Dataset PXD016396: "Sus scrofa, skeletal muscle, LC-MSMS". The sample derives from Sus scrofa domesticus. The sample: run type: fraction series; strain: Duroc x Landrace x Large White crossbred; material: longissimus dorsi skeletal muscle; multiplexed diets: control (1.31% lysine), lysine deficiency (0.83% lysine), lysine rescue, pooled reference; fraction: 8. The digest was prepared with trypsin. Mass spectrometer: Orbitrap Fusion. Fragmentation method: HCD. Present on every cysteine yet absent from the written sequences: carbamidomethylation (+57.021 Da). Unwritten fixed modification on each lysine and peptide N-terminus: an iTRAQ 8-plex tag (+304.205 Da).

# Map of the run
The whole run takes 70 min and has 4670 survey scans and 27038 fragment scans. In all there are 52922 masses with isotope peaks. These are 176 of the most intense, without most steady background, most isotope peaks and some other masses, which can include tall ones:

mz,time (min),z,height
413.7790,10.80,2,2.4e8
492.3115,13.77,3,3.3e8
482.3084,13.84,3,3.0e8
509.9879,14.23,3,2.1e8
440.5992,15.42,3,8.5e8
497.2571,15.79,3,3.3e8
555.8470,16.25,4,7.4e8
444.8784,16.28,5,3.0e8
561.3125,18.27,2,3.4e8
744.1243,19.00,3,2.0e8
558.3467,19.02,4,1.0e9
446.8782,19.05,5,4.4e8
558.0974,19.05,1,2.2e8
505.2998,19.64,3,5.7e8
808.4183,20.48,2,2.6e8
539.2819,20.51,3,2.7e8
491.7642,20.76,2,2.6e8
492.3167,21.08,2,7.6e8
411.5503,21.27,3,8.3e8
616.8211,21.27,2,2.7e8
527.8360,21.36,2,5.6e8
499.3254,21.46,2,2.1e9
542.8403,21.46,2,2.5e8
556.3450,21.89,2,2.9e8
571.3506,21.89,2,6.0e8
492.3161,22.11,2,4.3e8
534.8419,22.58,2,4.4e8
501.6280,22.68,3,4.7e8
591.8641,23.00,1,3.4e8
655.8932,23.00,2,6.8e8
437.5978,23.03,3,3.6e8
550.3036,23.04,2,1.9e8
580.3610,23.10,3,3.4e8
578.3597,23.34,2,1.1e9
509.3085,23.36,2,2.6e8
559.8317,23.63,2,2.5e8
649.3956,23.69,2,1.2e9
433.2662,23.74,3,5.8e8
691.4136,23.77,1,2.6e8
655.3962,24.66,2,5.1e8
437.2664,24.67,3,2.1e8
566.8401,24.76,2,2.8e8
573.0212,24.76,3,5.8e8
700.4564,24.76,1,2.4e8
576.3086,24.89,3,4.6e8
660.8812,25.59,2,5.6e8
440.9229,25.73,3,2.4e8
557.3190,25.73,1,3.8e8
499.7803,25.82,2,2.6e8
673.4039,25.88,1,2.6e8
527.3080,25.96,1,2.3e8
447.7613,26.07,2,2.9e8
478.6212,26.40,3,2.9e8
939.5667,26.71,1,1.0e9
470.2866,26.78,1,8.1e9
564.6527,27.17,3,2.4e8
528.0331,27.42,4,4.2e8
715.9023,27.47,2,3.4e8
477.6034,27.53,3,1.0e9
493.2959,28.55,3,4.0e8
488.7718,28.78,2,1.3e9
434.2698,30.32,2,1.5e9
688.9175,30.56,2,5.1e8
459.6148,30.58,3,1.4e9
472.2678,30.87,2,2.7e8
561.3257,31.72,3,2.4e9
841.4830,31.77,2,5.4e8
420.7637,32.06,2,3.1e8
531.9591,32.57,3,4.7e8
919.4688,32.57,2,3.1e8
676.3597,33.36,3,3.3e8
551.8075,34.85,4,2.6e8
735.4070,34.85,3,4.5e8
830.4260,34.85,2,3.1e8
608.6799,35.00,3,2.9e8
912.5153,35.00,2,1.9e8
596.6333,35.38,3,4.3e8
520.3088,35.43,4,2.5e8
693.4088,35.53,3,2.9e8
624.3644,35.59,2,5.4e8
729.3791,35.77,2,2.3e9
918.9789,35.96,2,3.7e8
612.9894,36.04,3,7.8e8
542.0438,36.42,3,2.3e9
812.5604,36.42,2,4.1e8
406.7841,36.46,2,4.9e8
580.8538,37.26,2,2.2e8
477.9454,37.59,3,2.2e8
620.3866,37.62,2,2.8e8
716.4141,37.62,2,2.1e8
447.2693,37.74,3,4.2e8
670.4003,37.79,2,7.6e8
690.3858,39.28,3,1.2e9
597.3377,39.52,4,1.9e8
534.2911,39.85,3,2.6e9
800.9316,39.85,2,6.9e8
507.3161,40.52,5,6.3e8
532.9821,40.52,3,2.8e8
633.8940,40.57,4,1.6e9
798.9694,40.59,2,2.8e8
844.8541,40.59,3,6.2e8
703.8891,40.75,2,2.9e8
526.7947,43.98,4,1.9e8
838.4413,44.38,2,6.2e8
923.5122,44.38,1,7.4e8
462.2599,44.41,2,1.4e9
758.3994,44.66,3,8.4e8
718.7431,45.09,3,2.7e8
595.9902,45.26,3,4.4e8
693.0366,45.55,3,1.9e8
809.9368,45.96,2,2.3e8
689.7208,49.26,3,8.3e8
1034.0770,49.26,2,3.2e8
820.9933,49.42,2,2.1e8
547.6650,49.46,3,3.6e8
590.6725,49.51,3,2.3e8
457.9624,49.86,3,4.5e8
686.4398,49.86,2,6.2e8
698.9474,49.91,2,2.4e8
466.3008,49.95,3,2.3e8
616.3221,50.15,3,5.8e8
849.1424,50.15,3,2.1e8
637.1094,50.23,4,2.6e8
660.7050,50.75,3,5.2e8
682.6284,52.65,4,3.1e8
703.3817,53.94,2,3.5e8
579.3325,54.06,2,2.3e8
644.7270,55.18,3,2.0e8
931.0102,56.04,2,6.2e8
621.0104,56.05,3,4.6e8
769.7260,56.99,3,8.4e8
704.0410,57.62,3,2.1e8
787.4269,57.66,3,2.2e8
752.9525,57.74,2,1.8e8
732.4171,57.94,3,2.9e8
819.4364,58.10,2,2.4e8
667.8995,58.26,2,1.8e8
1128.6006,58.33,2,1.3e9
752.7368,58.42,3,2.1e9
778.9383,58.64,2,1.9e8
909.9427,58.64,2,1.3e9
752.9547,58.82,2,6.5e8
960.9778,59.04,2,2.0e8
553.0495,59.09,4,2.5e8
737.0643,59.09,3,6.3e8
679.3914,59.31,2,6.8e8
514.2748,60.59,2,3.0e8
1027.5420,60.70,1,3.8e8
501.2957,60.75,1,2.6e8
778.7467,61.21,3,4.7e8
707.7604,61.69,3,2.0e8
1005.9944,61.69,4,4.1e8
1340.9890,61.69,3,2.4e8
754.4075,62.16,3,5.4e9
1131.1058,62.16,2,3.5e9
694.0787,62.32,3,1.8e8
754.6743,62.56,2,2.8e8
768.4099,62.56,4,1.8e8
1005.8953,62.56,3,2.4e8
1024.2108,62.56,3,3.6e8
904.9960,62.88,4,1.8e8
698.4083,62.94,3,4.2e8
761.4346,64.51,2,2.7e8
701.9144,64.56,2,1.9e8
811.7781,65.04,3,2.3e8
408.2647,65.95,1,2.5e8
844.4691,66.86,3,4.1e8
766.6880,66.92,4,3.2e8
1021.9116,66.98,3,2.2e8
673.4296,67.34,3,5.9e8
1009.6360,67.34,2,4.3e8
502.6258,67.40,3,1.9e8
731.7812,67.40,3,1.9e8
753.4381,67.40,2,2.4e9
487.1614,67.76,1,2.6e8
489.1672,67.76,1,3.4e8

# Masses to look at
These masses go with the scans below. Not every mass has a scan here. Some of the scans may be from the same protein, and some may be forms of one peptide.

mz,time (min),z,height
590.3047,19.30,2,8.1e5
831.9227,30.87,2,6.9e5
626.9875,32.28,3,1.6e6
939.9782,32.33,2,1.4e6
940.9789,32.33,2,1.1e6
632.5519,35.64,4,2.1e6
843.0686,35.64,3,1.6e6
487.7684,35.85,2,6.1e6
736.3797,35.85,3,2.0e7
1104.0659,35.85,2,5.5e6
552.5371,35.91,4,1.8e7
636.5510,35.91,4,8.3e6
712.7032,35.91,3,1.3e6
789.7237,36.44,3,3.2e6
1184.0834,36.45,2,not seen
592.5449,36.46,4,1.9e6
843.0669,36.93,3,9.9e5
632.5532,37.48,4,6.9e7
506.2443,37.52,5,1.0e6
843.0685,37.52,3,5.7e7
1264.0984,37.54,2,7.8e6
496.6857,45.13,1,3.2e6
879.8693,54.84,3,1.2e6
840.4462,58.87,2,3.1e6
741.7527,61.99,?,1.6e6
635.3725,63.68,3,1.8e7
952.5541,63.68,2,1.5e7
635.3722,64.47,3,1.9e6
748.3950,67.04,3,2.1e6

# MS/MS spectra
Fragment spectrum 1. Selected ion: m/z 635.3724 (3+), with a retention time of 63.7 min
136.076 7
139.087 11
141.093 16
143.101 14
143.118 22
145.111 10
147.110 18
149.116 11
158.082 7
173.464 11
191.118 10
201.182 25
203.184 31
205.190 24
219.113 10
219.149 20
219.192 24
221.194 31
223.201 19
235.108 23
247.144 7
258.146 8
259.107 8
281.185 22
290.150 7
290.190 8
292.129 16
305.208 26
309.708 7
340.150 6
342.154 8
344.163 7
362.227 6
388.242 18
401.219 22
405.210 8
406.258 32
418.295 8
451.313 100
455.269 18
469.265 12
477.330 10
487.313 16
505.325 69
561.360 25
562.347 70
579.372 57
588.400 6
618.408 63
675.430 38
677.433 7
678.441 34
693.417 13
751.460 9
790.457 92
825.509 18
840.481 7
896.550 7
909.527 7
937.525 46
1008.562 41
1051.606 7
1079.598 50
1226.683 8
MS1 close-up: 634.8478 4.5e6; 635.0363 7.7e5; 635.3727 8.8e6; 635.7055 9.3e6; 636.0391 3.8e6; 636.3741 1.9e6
Fragment annotation: [(451.313, "y1"), (579.372, "y2"), (290.190, "y2^2"), (678.441, "y3"), (825.509, "y4"), (896.550, "y5"), (406.258, "b1"), (505.325, "b2"), (618.408, "b3"), (675.430, "b4"), (790.457, "b5"), (937.525, "b6"), (1008.562, "b7"), (1079.598, "b8"), (561.360, "y2-18"), (562.347, "y2-17"), (487.313, "b2-18"), (477.330, "a2"), (909.527, "a6"), (1051.606, "a8"), (191.118, "int(FA-28)"), (219.113, "int(FA)"), (219.149, "int(FV-28)"), (247.144, "int(FV)"), (290.150, "int(FAA)")]
Putative peptide: TVLGN[+0.9840]FAAFVQK (99%)
Protein: Albumin (ALB, P08835)

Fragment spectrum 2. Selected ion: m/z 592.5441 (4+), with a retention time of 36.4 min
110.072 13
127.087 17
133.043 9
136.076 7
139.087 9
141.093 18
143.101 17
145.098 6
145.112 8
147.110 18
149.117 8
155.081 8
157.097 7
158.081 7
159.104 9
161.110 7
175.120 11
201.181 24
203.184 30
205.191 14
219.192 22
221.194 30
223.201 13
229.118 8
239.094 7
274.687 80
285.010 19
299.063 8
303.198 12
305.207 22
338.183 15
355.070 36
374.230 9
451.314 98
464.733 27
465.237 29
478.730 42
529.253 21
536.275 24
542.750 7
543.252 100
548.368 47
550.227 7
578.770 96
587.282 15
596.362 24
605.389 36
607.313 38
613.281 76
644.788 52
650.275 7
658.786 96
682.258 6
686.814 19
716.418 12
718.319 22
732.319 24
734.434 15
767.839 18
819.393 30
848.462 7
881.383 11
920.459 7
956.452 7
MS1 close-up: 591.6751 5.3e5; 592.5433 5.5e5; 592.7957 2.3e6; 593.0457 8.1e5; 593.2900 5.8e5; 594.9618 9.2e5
Fragment annotation: [(451.314, "y1"), (548.368, "y2"), (274.687, "y2^2"), (605.389, "y3"), (303.198, "y3^2"), (734.434, "y4"), (465.237, "b1"), (536.275, "b2"), (607.313, "b3"), (819.393, "b5"), (956.452, "b6"), (478.730, "b6^2"), (543.252, "b7^2"), (578.770, "b8^2"), (658.786, "b9^2"), (732.319, "b10^2"), (767.839, "b11^2"), (716.418, "y4-18"), (127.087, "int(GP-28)"), (155.081, "int(GP)"), (229.118, "int(VE)"), (550.227, "int(PDHEA)"), (110.072, "immonium H"), (133.043, "immonium C(cam)")]
Putative peptide: CAAPDHEACFAVEGPK (99%)
Protein: Albumin (ALB, P08835)

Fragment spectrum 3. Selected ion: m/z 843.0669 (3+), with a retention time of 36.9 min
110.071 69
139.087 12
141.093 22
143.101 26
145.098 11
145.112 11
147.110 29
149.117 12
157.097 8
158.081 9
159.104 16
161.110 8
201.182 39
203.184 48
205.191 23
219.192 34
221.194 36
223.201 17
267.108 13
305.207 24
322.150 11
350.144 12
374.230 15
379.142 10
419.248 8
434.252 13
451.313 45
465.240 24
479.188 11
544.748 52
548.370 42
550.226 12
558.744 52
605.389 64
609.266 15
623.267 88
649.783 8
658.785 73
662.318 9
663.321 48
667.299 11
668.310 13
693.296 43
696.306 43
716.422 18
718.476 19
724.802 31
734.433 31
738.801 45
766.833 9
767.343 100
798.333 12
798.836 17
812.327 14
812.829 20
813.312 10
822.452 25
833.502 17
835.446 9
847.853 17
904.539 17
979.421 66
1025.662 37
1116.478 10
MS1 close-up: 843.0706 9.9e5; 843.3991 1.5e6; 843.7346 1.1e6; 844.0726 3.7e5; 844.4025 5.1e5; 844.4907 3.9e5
Compared with scan 2, the neutral mass is about 160.03 Da heavier. Recurring here: scan 2's b1, y1, y2, y3 and y4. Shifted by that mass, divided by the ion's charge: that scan's b2 to 696.306 (b3 here), b3 to 767.343 (b4 here), b5 to 979.421 (b6 here), b6 to 1116.478 (b7 here), b6^2 to 558.744 (b7^2 here).
Fragment annotation: [(451.313, "y1"), (548.370, "y2"), (605.389, "y3"), (734.433, "y4"), (833.502, "y5"), (904.539, "y6"), (465.240, "b1"), (696.306, "b3"), (767.343, "b4"), (979.421, "b6"), (1116.478, "b7"), (558.744, "b7^2"), (623.267, "b8^2"), (658.785, "b9^2"), (738.801, "b10^2"), (812.327, "b11^2"), (847.853, "b12^2"), (716.422, "y4-18"), (649.783, "b9-18^2"), (668.310, "a3"), (267.108, "int(HE)"), (350.144, "int(PDH)"), (379.142, "int(ACF)"), (479.188, "int(PDHE)"), (550.226, "int(PDHEA)"), (110.071, "immonium H"), (812.829, "b11^2 13C")]
Putative peptide: CCAAPDHEACFAVEGPK (99%)
Protein: Albumin (ALB, P08835)

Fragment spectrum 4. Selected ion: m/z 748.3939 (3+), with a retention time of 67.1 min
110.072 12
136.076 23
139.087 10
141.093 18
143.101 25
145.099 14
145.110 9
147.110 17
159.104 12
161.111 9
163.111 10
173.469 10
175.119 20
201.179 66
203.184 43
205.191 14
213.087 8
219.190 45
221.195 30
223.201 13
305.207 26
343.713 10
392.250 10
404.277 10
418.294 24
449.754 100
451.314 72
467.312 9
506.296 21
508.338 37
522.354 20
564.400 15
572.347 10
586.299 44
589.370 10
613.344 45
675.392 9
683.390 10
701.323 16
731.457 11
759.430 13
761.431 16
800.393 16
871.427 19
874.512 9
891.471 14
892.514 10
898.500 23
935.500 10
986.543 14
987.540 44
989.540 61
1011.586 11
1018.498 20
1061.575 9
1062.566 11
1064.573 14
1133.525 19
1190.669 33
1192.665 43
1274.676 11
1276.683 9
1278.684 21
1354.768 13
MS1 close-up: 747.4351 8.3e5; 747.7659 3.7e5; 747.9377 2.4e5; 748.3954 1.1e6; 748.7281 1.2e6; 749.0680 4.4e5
Fragment annotation: [(175.119, "y1"), (586.299, "y4"), (701.323, "y5"), (800.393, "y6"), (871.427, "y7"), (1018.498, "y8"), (1133.525, "y9"), (589.370, "b2"), (343.713, "b3^2"), (898.500, "b5"), (449.754, "b5^2"), (1011.586, "b6"), (506.296, "b6^2"), (613.344, "b8^2"), (572.347, "b2-17"), (136.076, "immonium Y")]
Putative peptide: RQPPDLVDFAVDYFTR (99%)
Protein: cAMP-dependent protein kinase type II-alpha regulatory subunit (PRKAR2A, C1PIG4)

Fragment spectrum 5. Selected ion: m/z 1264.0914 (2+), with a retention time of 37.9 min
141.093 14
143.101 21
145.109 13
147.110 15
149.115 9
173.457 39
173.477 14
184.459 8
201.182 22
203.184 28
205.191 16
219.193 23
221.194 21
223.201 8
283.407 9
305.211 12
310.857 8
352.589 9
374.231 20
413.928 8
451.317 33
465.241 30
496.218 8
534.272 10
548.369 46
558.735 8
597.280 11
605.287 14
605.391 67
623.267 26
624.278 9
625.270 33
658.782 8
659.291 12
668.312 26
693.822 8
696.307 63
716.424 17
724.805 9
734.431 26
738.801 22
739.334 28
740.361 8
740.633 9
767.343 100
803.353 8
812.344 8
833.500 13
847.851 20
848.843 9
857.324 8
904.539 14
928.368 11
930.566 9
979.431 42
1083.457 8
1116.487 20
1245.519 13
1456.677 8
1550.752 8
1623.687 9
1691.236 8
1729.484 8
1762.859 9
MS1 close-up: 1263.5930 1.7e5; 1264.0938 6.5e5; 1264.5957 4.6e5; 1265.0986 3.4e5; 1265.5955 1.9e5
The same neutral mass as scan 3, at another charge. Shared peaks include scan 3's b11^2, b12^2, y1, y2, y3, y4, y5 and y6.
Fragment annotation: [(451.317, "y1"), (548.369, "y2"), (605.391, "y3"), (734.431, "y4"), (833.500, "y5"), (904.539, "y6"), (465.241, "b1"), (625.270, "b2"), (696.307, "b3"), (767.343, "b4"), (979.431, "b6"), (1116.487, "b7"), (1245.519, "b8"), (623.267, "b8^2"), (658.782, "b9^2"), (738.801, "b10^2"), (812.344, "b11^2"), (847.851, "b12^2"), (716.424, "y4-18"), (597.280, "a2"), (668.312, "a3"), (305.211, "whole tag")]
Putative peptide: CCAAPDHEACFAVEGPK (99%)
Protein: Albumin (ALB, P08835)

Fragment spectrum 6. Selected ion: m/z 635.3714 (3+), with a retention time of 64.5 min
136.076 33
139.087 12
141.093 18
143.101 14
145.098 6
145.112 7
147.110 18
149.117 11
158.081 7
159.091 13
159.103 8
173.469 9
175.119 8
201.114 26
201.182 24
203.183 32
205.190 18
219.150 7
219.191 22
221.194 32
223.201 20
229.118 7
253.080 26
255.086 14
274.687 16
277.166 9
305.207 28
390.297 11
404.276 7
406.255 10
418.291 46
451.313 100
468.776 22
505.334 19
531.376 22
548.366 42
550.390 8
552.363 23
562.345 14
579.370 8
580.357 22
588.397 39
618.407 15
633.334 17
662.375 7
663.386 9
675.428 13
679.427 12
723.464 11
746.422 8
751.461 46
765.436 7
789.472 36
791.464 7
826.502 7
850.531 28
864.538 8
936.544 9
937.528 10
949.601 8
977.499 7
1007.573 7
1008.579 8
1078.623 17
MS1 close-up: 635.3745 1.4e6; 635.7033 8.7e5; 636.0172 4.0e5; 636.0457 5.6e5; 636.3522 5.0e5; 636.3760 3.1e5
Same precursor as scan 1. A modification may sit on another residue here, which would move the fragments between the two sites. The peaks in common include that scan's b1, b2, b3, b4 and y1.
Fragment annotation: [(451.313, "y1"), (580.357, "y2"), (679.427, "y3"), (826.502, "y4"), (406.255, "b1"), (505.334, "b2"), (618.407, "b3"), (675.428, "b4"), (789.472, "b5"), (936.544, "b6"), (1007.573, "b7"), (1078.623, "b8"), (562.345, "y2-18"), (1008.579, "b7 13C")]
Putative peptide: TVLGNFAAFVQ[+0.9840]K (98%)
Protein: Albumin (ALB, P08835)

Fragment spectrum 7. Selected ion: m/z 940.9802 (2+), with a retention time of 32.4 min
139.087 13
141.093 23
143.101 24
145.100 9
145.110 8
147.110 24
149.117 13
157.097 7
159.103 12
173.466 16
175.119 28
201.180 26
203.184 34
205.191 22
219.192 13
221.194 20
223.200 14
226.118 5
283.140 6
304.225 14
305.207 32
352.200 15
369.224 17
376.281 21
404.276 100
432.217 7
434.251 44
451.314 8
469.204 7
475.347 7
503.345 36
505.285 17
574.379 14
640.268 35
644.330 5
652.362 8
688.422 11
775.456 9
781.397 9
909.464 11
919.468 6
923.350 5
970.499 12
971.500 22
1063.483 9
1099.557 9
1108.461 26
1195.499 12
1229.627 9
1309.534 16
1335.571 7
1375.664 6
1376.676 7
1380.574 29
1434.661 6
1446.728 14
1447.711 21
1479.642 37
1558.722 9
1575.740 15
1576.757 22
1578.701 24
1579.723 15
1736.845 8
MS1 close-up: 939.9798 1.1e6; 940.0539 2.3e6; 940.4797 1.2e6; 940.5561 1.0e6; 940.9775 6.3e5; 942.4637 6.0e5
Fragment annotation: [(175.119, "y1"), (369.224, "y3"), (644.330, "y6"), (970.499, "y9"), (434.251, "b1"), (505.285, "b2"), (652.362, "b3"), (781.397, "b4"), (909.464, "b5"), (352.200, "y3-17"), (971.500, "y9 13C")]
Putative peptide: EAFEQPQTSSTPPR isolated at M+2 (99%)
Protein: mitogen-activated protein kinase kinase (MAP2K6, A0A4X1SM67)

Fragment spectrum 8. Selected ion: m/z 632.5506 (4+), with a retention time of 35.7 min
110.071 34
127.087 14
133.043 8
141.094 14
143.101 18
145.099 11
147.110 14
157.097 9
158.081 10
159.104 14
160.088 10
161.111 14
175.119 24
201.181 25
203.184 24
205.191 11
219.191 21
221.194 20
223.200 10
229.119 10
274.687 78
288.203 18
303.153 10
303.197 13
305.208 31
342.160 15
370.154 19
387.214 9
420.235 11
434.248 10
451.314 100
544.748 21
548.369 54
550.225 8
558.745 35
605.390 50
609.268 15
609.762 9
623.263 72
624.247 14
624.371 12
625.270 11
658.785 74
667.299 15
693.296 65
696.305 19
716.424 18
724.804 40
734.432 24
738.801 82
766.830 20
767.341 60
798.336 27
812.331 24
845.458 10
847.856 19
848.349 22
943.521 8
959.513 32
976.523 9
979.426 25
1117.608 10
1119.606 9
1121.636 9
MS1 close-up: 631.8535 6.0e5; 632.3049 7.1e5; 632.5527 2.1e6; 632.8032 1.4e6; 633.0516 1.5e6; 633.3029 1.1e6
Same neutral mass as scan 5, at another charge, but 2 min earlier. Recurring here: scan 5's b9^2, b10^2, b11^2, b12^2, y1, y2, y3 and y4.
Fragment annotation: [(451.314, "y1"), (548.369, "y2"), (274.687, "y2^2"), (605.390, "y3"), (303.197, "y3^2"), (734.432, "y4"), (625.270, "b2"), (696.305, "b3"), (767.341, "b4"), (979.426, "b6"), (558.745, "b7^2"), (623.263, "b8^2"), (658.785, "b9^2"), (738.801, "b10^2"), (812.331, "b11^2"), (847.856, "b12^2"), (716.424, "y4-18"), (229.119, "int(VE)"), (550.225, "int(PDHEA)"), (110.071, "immonium H"), (133.043, "immonium C(cam)")]
Putative peptide: CCAAPDHEACFAVEGPK (99%)
Protein: Albumin (ALB, P08835)

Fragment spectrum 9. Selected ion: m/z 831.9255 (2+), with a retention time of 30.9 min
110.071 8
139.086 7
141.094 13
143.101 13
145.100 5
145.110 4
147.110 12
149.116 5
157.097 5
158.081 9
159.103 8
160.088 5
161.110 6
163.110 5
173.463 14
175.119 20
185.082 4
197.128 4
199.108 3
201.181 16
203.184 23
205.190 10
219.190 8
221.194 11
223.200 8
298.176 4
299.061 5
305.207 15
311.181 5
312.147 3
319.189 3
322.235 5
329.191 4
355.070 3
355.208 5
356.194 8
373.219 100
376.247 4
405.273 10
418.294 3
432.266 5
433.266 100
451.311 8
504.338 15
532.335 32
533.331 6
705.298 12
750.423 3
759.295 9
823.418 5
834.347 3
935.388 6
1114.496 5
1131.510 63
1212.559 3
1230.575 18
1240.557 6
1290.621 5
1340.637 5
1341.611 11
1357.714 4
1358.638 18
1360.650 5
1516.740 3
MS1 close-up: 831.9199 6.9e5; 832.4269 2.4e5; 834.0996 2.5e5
Fragment annotation: [(175.119, "y1"), (373.219, "y3"), (705.298, "y6"), (834.347, "y7"), (935.388, "y8"), (1131.510, "y10"), (1230.575, "y11"), (433.266, "b1"), (532.335, "b2"), (1290.621, "b9"), (355.208, "y3-18"), (356.194, "y3-17"), (1114.496, "y10-17"), (1212.559, "y11-18"), (405.273, "a1"), (504.338, "a2"), (823.418, "precursor-17^2"), (197.128, "int(VP)"), (199.108, "int(PT)"), (298.176, "int(PVT)")]
Putative peptide: QVPVTEGCDPTR (99%)
Protein: Filamin A, alpha (FLNA, A0A0B8RSX6)

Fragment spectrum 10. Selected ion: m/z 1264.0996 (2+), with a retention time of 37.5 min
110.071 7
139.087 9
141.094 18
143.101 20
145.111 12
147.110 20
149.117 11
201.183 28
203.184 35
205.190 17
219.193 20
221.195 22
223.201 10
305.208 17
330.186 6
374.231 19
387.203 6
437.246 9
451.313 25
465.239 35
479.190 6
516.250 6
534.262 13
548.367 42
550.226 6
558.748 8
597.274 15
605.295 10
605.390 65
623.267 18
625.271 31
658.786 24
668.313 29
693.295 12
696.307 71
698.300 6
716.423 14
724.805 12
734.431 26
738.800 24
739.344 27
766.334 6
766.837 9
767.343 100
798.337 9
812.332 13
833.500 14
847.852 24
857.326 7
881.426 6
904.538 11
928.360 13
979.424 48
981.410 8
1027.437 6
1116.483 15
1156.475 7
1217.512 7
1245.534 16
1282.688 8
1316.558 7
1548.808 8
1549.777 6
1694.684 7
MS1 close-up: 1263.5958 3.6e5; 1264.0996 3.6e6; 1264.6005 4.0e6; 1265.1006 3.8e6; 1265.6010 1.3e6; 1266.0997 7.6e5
Same neutral mass as scan 3, at another charge. Recurring here: scan 3's b11^2, b12^2, y1, y2, y3, y4, y5 and y6.
Fragment annotation: [(451.313, "y1"), (548.367, "y2"), (605.390, "y3"), (734.431, "y4"), (833.500, "y5"), (904.538, "y6"), (465.239, "b1"), (625.271, "b2"), (696.307, "b3"), (767.343, "b4"), (979.424, "b6"), (1116.483, "b7"), (1245.534, "b8"), (623.267, "b8^2"), (1316.558, "b9"), (658.786, "b9^2"), (738.800, "b10^2"), (812.332, "b11^2"), (1694.684, "b12"), (847.852, "b12^2"), (716.423, "y4-18"), (981.410, "b15-18^2"), (437.246, "a1"), (597.274, "a2"), (668.313, "a3"), (550.226, "int(PDHEA)"), (110.071, "immonium H")]
Putative peptide: CCAAPDHEACFAVEGPK (99%)
Protein: Albumin (ALB, P08835)

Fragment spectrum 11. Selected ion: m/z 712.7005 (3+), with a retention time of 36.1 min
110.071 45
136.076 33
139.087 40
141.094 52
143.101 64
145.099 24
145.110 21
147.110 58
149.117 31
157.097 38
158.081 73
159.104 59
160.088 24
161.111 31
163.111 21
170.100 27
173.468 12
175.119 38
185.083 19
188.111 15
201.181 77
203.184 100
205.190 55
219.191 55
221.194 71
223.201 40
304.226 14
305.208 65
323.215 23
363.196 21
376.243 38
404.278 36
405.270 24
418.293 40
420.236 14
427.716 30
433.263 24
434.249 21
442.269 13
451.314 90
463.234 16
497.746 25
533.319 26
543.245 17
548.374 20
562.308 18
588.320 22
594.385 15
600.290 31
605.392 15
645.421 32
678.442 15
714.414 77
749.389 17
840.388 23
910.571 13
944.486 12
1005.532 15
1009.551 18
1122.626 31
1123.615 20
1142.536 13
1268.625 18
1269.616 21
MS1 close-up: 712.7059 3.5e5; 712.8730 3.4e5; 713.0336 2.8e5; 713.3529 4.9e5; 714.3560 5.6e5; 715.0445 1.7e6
Relative to scan 2, the neutral mass is about 231.07 Da lighter. The peaks in common include that scan's y1, y2 and y3. Moved by the same mass, divided by the ion's charge: scan 2's b3 to 376.243 (b1 here), b5 to 588.320 (b3 here), b6^2 to 363.196 (b4^2 here), b7^2 to 427.716 (b5^2 here), b8^2 to 463.234 (b6^2 here).
Fragment annotation: [(451.314, "y1"), (548.374, "y2"), (605.392, "y3"), (376.243, "b1"), (588.320, "b3"), (363.196, "b4^2"), (427.716, "b5^2"), (463.234, "b6^2"), (543.245, "b7^2"), (110.071, "immonium H")]
Putative peptide: APDHEACFAVEGPK (90%)
Protein: Albumin (ALB, P08835)

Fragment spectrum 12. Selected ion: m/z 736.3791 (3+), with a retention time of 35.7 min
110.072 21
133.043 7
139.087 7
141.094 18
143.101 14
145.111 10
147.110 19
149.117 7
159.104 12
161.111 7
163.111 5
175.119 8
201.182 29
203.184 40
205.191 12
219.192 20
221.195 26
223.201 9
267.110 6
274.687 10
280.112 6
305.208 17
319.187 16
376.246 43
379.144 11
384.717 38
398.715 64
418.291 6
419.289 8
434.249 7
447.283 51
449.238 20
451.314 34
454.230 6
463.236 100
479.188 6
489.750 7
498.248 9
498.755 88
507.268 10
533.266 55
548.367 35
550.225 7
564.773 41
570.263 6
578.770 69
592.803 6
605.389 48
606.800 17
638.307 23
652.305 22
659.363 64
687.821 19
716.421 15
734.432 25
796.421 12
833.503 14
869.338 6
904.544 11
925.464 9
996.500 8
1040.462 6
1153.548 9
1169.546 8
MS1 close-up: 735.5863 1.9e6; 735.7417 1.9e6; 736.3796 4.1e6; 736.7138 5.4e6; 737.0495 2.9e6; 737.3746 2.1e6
Relative to scan 11, this peptide measures about 71.04 Da heavier. Shared peaks include that scan's b1, y1, y2 and y3. Moved by the same mass, divided by the ion's charge: scan 11's b3 to 659.363 (b4 here), b4^2 to 398.715 (b5^2 here), b5^2 to 463.236 (b6^2 here), b6^2 to 498.755 (b7^2 here), b7^2 to 578.770 (b8^2 here).
Fragment annotation: [(451.314, "y1"), (548.367, "y2"), (274.687, "y2^2"), (605.389, "y3"), (734.432, "y4"), (833.503, "y5"), (904.544, "y6"), (376.246, "b1"), (447.283, "b2"), (659.363, "b4"), (796.421, "b5"), (398.715, "b5^2"), (925.464, "b6"), (463.236, "b6^2"), (996.500, "b7"), (498.755, "b7^2"), (578.770, "b8^2"), (652.305, "b9^2"), (687.821, "b10^2"), (716.421, "y4-18"), (454.230, "b6-18^2"), (489.750, "b7-18^2"), (419.289, "a2"), (267.110, "int(HE)"), (379.144, "int(ACF)"), (479.188, "int(PDHE)"), (550.225, "int(PDHEA)"), (110.072, "immonium H"), (133.043, "immonium C(cam)")]
Putative peptide: AAPDHEACFAVEGPK (99%)
Protein: Albumin (ALB, P08835)

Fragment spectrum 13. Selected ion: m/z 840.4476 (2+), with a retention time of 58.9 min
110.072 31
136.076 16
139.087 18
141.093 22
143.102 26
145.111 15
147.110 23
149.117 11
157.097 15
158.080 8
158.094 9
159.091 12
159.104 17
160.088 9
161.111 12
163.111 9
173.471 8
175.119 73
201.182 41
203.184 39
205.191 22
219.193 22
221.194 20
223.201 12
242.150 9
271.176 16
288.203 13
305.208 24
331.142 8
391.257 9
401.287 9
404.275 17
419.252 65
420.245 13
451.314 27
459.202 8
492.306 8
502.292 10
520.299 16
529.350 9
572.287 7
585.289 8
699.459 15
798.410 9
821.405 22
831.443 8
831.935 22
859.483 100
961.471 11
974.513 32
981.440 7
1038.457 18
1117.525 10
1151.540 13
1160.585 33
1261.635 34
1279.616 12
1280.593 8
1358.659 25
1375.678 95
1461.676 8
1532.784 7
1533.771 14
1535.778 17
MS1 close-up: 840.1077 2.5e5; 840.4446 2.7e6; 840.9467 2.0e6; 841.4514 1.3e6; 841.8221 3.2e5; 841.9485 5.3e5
Fragment annotation: [(175.119, "y1"), (288.203, "y2"), (401.287, "y3"), (529.350, "y4"), (699.459, "y6"), (859.483, "y7"), (974.513, "y8"), (1160.585, "y9"), (1261.635, "y10"), (419.252, "b1"), (520.299, "b2"), (821.405, "b4"), (981.440, "b5"), (1038.457, "b6"), (1151.540, "b7"), (1279.616, "b8"), (158.094, "y1-17"), (271.176, "y2-17"), (572.287, "y9-17^2"), (502.292, "b2-18"), (1375.678, "b9-17"), (391.257, "a1"), (492.306, "a2"), (831.443, "precursor-18^2"), (831.935, "precursor-17^2"), (242.150, "int(LQ)"), (331.142, "int(CGL)"), (459.202, "int(CGLQ)"), (159.091, "immonium W")]
Putative peptide: NTWDCGLQILR (99%)
Protein: Tricarboxylate transport protein, mitochondrial (SLC25A1, A0A8D0SQX6)

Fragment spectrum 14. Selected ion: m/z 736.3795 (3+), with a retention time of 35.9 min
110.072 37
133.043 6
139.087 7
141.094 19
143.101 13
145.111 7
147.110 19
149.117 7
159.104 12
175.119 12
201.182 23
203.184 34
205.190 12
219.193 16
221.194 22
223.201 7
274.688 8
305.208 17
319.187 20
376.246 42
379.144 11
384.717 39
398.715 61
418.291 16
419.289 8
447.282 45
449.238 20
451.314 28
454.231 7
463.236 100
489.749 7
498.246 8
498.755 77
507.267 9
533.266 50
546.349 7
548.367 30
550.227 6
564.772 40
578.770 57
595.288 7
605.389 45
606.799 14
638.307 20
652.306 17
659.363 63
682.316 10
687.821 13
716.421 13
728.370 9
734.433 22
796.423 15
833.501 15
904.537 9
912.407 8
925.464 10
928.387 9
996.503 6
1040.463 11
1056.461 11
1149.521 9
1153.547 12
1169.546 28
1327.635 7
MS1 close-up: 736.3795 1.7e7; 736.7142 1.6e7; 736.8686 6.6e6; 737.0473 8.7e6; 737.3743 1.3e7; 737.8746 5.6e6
Same precursor as scan 12 and at about the same time. Shared peaks include that scan's b10^2, y1, y2, y2^2, y3, y4, y5 and y6.
Fragment annotation: [(451.314, "y1"), (548.367, "y2"), (274.688, "y2^2"), (605.389, "y3"), (734.433, "y4"), (833.501, "y5"), (904.537, "y6"), (376.246, "b1"), (447.282, "b2"), (659.363, "b4"), (796.423, "b5"), (398.715, "b5^2"), (925.464, "b6"), (463.236, "b6^2"), (996.503, "b7"), (498.755, "b7^2"), (578.770, "b8^2"), (652.306, "b9^2"), (687.821, "b10^2"), (716.421, "y4-18"), (454.231, "b6-18^2"), (489.749, "b7-18^2"), (419.289, "a2"), (379.144, "int(ACF)"), (550.227, "int(PDHEA)"), (110.072, "immonium H"), (133.043, "immonium C(cam)")]
Putative peptide: AAPDHEACFAVEGPK (99%)
Protein: Albumin (ALB, P08835)

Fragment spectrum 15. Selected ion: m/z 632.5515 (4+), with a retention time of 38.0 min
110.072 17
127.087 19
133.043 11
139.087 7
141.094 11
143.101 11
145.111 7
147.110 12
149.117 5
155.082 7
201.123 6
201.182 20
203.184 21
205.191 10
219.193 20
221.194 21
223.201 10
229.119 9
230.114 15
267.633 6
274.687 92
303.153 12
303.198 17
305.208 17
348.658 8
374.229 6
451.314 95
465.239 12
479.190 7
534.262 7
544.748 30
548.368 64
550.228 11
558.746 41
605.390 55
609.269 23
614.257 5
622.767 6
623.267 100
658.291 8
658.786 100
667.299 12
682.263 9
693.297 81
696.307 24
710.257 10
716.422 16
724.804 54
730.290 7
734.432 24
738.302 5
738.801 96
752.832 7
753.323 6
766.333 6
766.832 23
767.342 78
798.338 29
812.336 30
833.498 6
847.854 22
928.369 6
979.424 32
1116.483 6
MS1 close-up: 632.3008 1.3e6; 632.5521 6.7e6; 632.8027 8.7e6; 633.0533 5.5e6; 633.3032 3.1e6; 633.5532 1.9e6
The same neutral mass as scan 3, at another charge. The peaks in common include scan 3's b10^2, b11^2, b12^2, y1, y2, y3, y4 and y5.
Fragment annotation: [(451.314, "y1"), (548.368, "y2"), (274.687, "y2^2"), (605.390, "y3"), (303.198, "y3^2"), (734.432, "y4"), (833.498, "y5"), (465.239, "b1"), (696.307, "b3"), (767.342, "b4"), (979.424, "b6"), (1116.483, "b7"), (558.746, "b7^2"), (623.267, "b8^2"), (658.786, "b9^2"), (738.801, "b10^2"), (812.336, "b11^2"), (847.854, "b12^2"), (716.422, "y4-18"), (614.257, "b8-18^2"), (127.087, "int(GP-28)"), (155.082, "int(GP)"), (201.123, "int(VE-28)"), (229.119, "int(VE)"), (479.190, "int(PDHE)"), (710.257, "int(PDHEAC)"), (110.072, "immonium H"), (133.043, "immonium C(cam)")]
Putative peptide: CCAAPDHEACFAVEGPK (99%)
Protein: Albumin (ALB, P08835)

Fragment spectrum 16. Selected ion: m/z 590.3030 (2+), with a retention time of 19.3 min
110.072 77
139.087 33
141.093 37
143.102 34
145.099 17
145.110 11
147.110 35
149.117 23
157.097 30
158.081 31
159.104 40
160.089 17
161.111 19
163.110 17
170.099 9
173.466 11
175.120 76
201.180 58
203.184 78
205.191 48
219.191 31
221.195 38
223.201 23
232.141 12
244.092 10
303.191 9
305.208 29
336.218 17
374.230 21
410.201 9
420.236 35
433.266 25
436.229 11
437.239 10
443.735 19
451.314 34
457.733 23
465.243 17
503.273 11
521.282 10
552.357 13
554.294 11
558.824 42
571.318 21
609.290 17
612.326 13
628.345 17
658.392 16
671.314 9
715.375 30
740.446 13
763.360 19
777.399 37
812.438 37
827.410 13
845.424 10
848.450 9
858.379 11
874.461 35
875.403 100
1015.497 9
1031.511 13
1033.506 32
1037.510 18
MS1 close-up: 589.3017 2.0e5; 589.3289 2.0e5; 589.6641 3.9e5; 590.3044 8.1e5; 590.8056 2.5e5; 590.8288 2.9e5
Fragment annotation: [(175.120, "y1"), (571.318, "y5"), (628.345, "y6"), (715.375, "y7"), (465.243, "b1"), (609.290, "b3"), (763.360, "b5"), (554.294, "y5-17")]
Putative peptide: CSGPGLER (80%)
Protein: Filamin A, alpha (FLNA, A0A0B8RSX6), if the peptide is right

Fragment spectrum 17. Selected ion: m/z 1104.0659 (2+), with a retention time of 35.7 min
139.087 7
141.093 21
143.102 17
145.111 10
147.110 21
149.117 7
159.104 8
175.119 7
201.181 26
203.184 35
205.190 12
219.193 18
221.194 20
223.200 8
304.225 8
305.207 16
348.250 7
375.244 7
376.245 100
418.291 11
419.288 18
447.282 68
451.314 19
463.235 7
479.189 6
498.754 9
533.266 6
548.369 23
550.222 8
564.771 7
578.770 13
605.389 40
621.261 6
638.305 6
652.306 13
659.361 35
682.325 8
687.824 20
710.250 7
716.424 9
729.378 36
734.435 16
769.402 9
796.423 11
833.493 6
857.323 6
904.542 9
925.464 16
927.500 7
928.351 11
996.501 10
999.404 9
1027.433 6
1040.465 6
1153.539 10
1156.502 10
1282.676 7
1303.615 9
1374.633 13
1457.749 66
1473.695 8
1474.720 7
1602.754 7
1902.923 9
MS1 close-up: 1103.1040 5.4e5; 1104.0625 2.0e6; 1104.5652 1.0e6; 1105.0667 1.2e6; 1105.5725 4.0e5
The same neutral mass as scan 14, in a different charge state and at about the same time. Recurring here: that scan's b9^2, b10^2, y1, y2, y3, y4, y5 and y6.
Fragment annotation: [(451.314, "y1"), (548.369, "y2"), (605.389, "y3"), (734.435, "y4"), (833.493, "y5"), (904.542, "y6"), (1282.676, "y9"), (376.245, "b1"), (447.282, "b2"), (659.361, "b4"), (796.423, "b5"), (925.464, "b6"), (996.501, "b7"), (498.754, "b7^2"), (578.770, "b8^2"), (1303.615, "b9"), (652.306, "b9^2"), (1374.633, "b10"), (687.824, "b10^2"), (1473.695, "b11"), (1602.754, "b12"), (716.424, "y4-18"), (348.250, "a1"), (419.288, "a2"), (479.189, "int(PDHE)"), (550.222, "int(PDHEA)"), (710.250, "int(PDHEAC)")]
Putative peptide: AAPDHEACFAVEGPK (99%)
Protein: Albumin (ALB, P08835)

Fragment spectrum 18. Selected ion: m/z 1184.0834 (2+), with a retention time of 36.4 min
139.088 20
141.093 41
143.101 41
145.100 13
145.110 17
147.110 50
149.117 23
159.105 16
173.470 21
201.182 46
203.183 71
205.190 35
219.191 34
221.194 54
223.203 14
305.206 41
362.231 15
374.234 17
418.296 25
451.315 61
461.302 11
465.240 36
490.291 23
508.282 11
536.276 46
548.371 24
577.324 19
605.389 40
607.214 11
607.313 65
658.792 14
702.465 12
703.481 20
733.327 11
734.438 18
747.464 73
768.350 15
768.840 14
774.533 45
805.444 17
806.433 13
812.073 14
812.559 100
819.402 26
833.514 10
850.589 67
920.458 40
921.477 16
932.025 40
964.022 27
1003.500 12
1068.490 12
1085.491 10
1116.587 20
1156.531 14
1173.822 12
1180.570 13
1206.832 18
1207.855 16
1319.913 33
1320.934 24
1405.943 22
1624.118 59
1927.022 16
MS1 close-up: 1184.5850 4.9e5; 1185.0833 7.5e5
Same neutral mass as scan 2, at another charge and at about the same time. The peaks in common include that scan's b2, b3, b5, b9^2, y1, y2, y3 and y4.
Fragment annotation: [(451.315, "y1"), (548.371, "y2"), (605.389, "y3"), (734.438, "y4"), (465.240, "b1"), (536.276, "b2"), (607.313, "b3"), (819.402, "b5"), (1085.491, "b7"), (1156.531, "b8"), (658.792, "b9^2"), (508.282, "a2")]
Putative peptide: CAAPDHEACFAVEGPK (99%)
Protein: Albumin (ALB, P08835)

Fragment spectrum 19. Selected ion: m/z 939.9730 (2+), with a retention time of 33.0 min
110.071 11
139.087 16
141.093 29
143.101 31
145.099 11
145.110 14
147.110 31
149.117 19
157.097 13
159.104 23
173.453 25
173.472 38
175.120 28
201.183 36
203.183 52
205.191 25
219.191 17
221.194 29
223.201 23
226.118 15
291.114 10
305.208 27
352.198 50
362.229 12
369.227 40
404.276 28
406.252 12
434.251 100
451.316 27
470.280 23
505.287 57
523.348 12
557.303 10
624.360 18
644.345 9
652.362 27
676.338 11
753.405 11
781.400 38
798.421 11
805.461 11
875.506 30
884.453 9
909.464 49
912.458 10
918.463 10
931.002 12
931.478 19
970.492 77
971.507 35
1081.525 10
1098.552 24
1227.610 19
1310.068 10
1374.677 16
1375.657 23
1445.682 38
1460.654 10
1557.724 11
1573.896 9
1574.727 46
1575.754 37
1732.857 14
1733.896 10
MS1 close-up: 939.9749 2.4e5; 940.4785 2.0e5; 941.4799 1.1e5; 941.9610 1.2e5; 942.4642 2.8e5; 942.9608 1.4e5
Fragment annotation: [(175.120, "y1"), (369.227, "y3"), (470.280, "y4"), (557.303, "y5"), (644.345, "y6"), (970.492, "y9"), (1098.552, "y10"), (1227.610, "y11"), (1374.677, "y12"), (1445.682, "y13"), (434.251, "b1"), (505.287, "b2"), (652.362, "b3"), (781.400, "b4"), (909.464, "b5"), (352.198, "y3-17"), (1081.525, "y10-17"), (624.360, "a3"), (753.405, "a4"), (931.478, "precursor-17^2"), (226.118, "int(QP)")]
Putative peptide: EAFEQPQTSSTPPR (99%)
Protein: mitogen-activated protein kinase kinase (MAP2K6, A0A4X1SM67)

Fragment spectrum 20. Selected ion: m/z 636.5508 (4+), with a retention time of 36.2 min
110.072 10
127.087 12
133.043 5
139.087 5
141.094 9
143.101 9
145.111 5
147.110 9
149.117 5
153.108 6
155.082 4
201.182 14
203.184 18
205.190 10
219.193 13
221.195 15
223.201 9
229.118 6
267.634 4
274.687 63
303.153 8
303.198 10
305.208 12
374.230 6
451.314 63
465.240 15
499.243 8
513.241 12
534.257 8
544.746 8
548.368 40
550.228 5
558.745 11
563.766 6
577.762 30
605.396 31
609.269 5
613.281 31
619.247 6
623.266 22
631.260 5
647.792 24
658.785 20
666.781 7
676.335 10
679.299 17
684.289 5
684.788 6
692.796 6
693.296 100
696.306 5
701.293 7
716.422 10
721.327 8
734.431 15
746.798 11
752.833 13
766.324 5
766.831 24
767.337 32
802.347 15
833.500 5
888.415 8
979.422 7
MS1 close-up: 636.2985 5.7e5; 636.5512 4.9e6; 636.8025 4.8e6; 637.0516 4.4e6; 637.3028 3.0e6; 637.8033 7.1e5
Fragment annotation: [(451.314, "y1"), (548.368, "y2"), (274.687, "y2^2"), (605.396, "y3"), (303.198, "y3^2"), (734.431, "y4"), (833.500, "y5"), (465.240, "b1"), (696.306, "b3"), (767.337, "b4"), (979.422, "b6"), (631.260, "b8^2"), (666.781, "b9^2"), (746.798, "b10^2"), (716.422, "y4-18"), (110.072, "immonium H"), (133.043, "immonium C(cam)")]
Putative peptide: CCAAPDH[+15.9949]EACFAVEGPK (45%); alternatively CCAAP[+15.9949]DHEACFAVEGPK (10%)
The peaks do not settle the modification site.
Protein: Albumin (ALB, P08835), if the peptide is right

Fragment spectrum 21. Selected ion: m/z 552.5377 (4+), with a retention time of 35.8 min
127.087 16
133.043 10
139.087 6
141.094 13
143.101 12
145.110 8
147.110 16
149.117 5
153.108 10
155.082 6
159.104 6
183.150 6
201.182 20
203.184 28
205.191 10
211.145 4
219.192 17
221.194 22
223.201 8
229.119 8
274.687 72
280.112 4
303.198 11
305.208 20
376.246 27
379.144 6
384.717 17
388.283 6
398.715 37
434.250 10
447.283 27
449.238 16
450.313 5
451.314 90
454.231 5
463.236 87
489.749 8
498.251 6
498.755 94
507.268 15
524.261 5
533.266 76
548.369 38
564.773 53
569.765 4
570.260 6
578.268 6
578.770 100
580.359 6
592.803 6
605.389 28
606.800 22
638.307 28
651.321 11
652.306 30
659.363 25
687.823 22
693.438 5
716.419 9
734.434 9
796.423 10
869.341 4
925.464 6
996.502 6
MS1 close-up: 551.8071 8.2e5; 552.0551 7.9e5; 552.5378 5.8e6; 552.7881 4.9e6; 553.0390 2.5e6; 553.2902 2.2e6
Same neutral mass as scan 17, in a different charge state and at about the same time. The peaks in common include scan 17's b7^2, b8^2, b9^2, b10^2, y1, y2, y3 and y4.
Fragment annotation: [(451.314, "y1"), (548.369, "y2"), (274.687, "y2^2"), (605.389, "y3"), (303.198, "y3^2"), (734.434, "y4"), (376.246, "b1"), (447.283, "b2"), (659.363, "b4"), (796.423, "b5"), (398.715, "b5^2"), (925.464, "b6"), (463.236, "b6^2"), (996.502, "b7"), (498.755, "b7^2"), (578.770, "b8^2"), (652.306, "b9^2"), (687.823, "b10^2"), (716.419, "y4-18"), (454.231, "b6-18^2"), (489.749, "b7-18^2"), (569.765, "b8-18^2"), (127.087, "int(GP-28)"), (155.082, "int(GP)"), (229.119, "int(VE)"), (379.144, "int(ACF)"), (133.043, "immonium C(cam)")]
Putative peptide: AAPDHEACFAVEGPK (99%)
Protein: Albumin (ALB, P08835)

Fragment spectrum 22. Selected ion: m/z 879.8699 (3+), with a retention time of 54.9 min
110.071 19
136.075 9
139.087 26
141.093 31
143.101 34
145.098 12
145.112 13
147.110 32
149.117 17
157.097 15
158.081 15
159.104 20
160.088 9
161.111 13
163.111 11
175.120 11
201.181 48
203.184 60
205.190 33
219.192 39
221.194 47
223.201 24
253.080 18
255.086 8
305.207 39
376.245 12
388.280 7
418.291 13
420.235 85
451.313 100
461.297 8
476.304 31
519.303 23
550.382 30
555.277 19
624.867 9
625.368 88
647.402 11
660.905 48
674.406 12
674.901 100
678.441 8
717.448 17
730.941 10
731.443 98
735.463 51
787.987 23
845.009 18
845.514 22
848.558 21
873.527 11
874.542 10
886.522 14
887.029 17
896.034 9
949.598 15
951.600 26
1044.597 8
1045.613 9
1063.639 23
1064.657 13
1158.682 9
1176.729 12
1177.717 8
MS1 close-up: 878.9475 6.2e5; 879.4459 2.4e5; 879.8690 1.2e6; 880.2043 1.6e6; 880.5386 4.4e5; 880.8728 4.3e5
Fragment annotation: [(451.313, "y1"), (550.382, "y2"), (678.441, "y3"), (735.463, "y4"), (848.558, "y5"), (949.598, "y6"), (1063.639, "y7"), (1176.729, "y8"), (420.235, "b1"), (519.303, "b2"), (951.600, "b3"), (476.304, "b3^2"), (625.368, "b6^2"), (674.901, "b7^2"), (731.443, "b8^2"), (787.987, "b9^2"), (845.009, "b10^2"), (1044.597, "b14^2"), (717.448, "y4-18"), (1045.613, "y7-18"), (886.522, "b11-18^2"), (887.029, "b11-17^2"), (845.514, "b10^2 13C")]
Putative peptide: DVKPSNVLINTLGQVK (99%)
Protein: mitogen-activated protein kinase kinase (MAP2K6, A0A4X1SM67)

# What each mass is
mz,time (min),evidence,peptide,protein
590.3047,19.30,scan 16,CSGPGLER (uncertain),"FLNA, if the peptide is right"
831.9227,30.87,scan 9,QVPVTEGCDPTR,FLNA
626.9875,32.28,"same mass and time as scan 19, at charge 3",EAFEQPQTSSTPPR,MAP2K6
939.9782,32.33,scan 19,EAFEQPQTSSTPPR,MAP2K6
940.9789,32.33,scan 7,EAFEQPQTSSTPPR isolated at M+2,MAP2K6
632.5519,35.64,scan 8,CCAAPDHEACFAVEGPK,ALB
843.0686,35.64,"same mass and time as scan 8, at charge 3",CCAAPDHEACFAVEGPK,ALB
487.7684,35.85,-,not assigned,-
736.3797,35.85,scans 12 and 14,AAPDHEACFAVEGPK,ALB
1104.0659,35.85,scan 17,AAPDHEACFAVEGPK,ALB
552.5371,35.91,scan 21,AAPDHEACFAVEGPK,ALB
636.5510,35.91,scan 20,CCAAPDH[+15.9949]EACFAVEGPK (only a guess),"ALB, if the peptide is right"
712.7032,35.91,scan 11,APDHEACFAVEGPK,ALB
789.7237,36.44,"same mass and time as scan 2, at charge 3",CAAPDHEACFAVEGPK,ALB
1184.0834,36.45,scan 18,CAAPDHEACFAVEGPK,ALB
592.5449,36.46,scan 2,CAAPDHEACFAVEGPK,ALB
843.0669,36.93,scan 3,CCAAPDHEACFAVEGPK,ALB
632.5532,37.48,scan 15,CCAAPDHEACFAVEGPK,ALB
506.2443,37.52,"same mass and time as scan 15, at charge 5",CCAAPDHEACFAVEGPK,ALB
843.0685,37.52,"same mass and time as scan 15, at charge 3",CCAAPDHEACFAVEGPK,ALB
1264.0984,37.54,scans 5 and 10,CCAAPDHEACFAVEGPK,ALB
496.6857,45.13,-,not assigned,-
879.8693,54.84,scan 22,DVKPSNVLINTLGQVK,MAP2K6
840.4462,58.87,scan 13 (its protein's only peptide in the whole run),NTWDCGLQILR,SLC25A1 (rests on one peptide)
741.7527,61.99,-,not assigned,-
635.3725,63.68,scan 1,TVLGN[+0.9840]FAAFVQK,ALB
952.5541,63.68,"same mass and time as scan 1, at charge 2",TVLGN[+0.9840]FAAFVQK,ALB
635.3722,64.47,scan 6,TVLGNFAAFVQ[+0.9840]K,ALB
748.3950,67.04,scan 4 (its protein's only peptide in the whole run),RQPPDLVDFAVDYFTR,PRKAR2A (rests on one peptide)

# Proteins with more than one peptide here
- Scans 1, 2, 3, 5, 6, 8, 10, 11, 12, 14, 15, 17, 18 and 21: 5 peptides of Albumin (ALB, P08835). These scans cover residues 569-597 of its 607 residues. Scan 20 may belong here too.
- Scans 7, 19 and 22: 2 peptides of mitogen-activated protein kinase kinase (MAP2K6, A0A4X1SM67). These scans cover residues 30-43 and 191-206 of its 346 residues.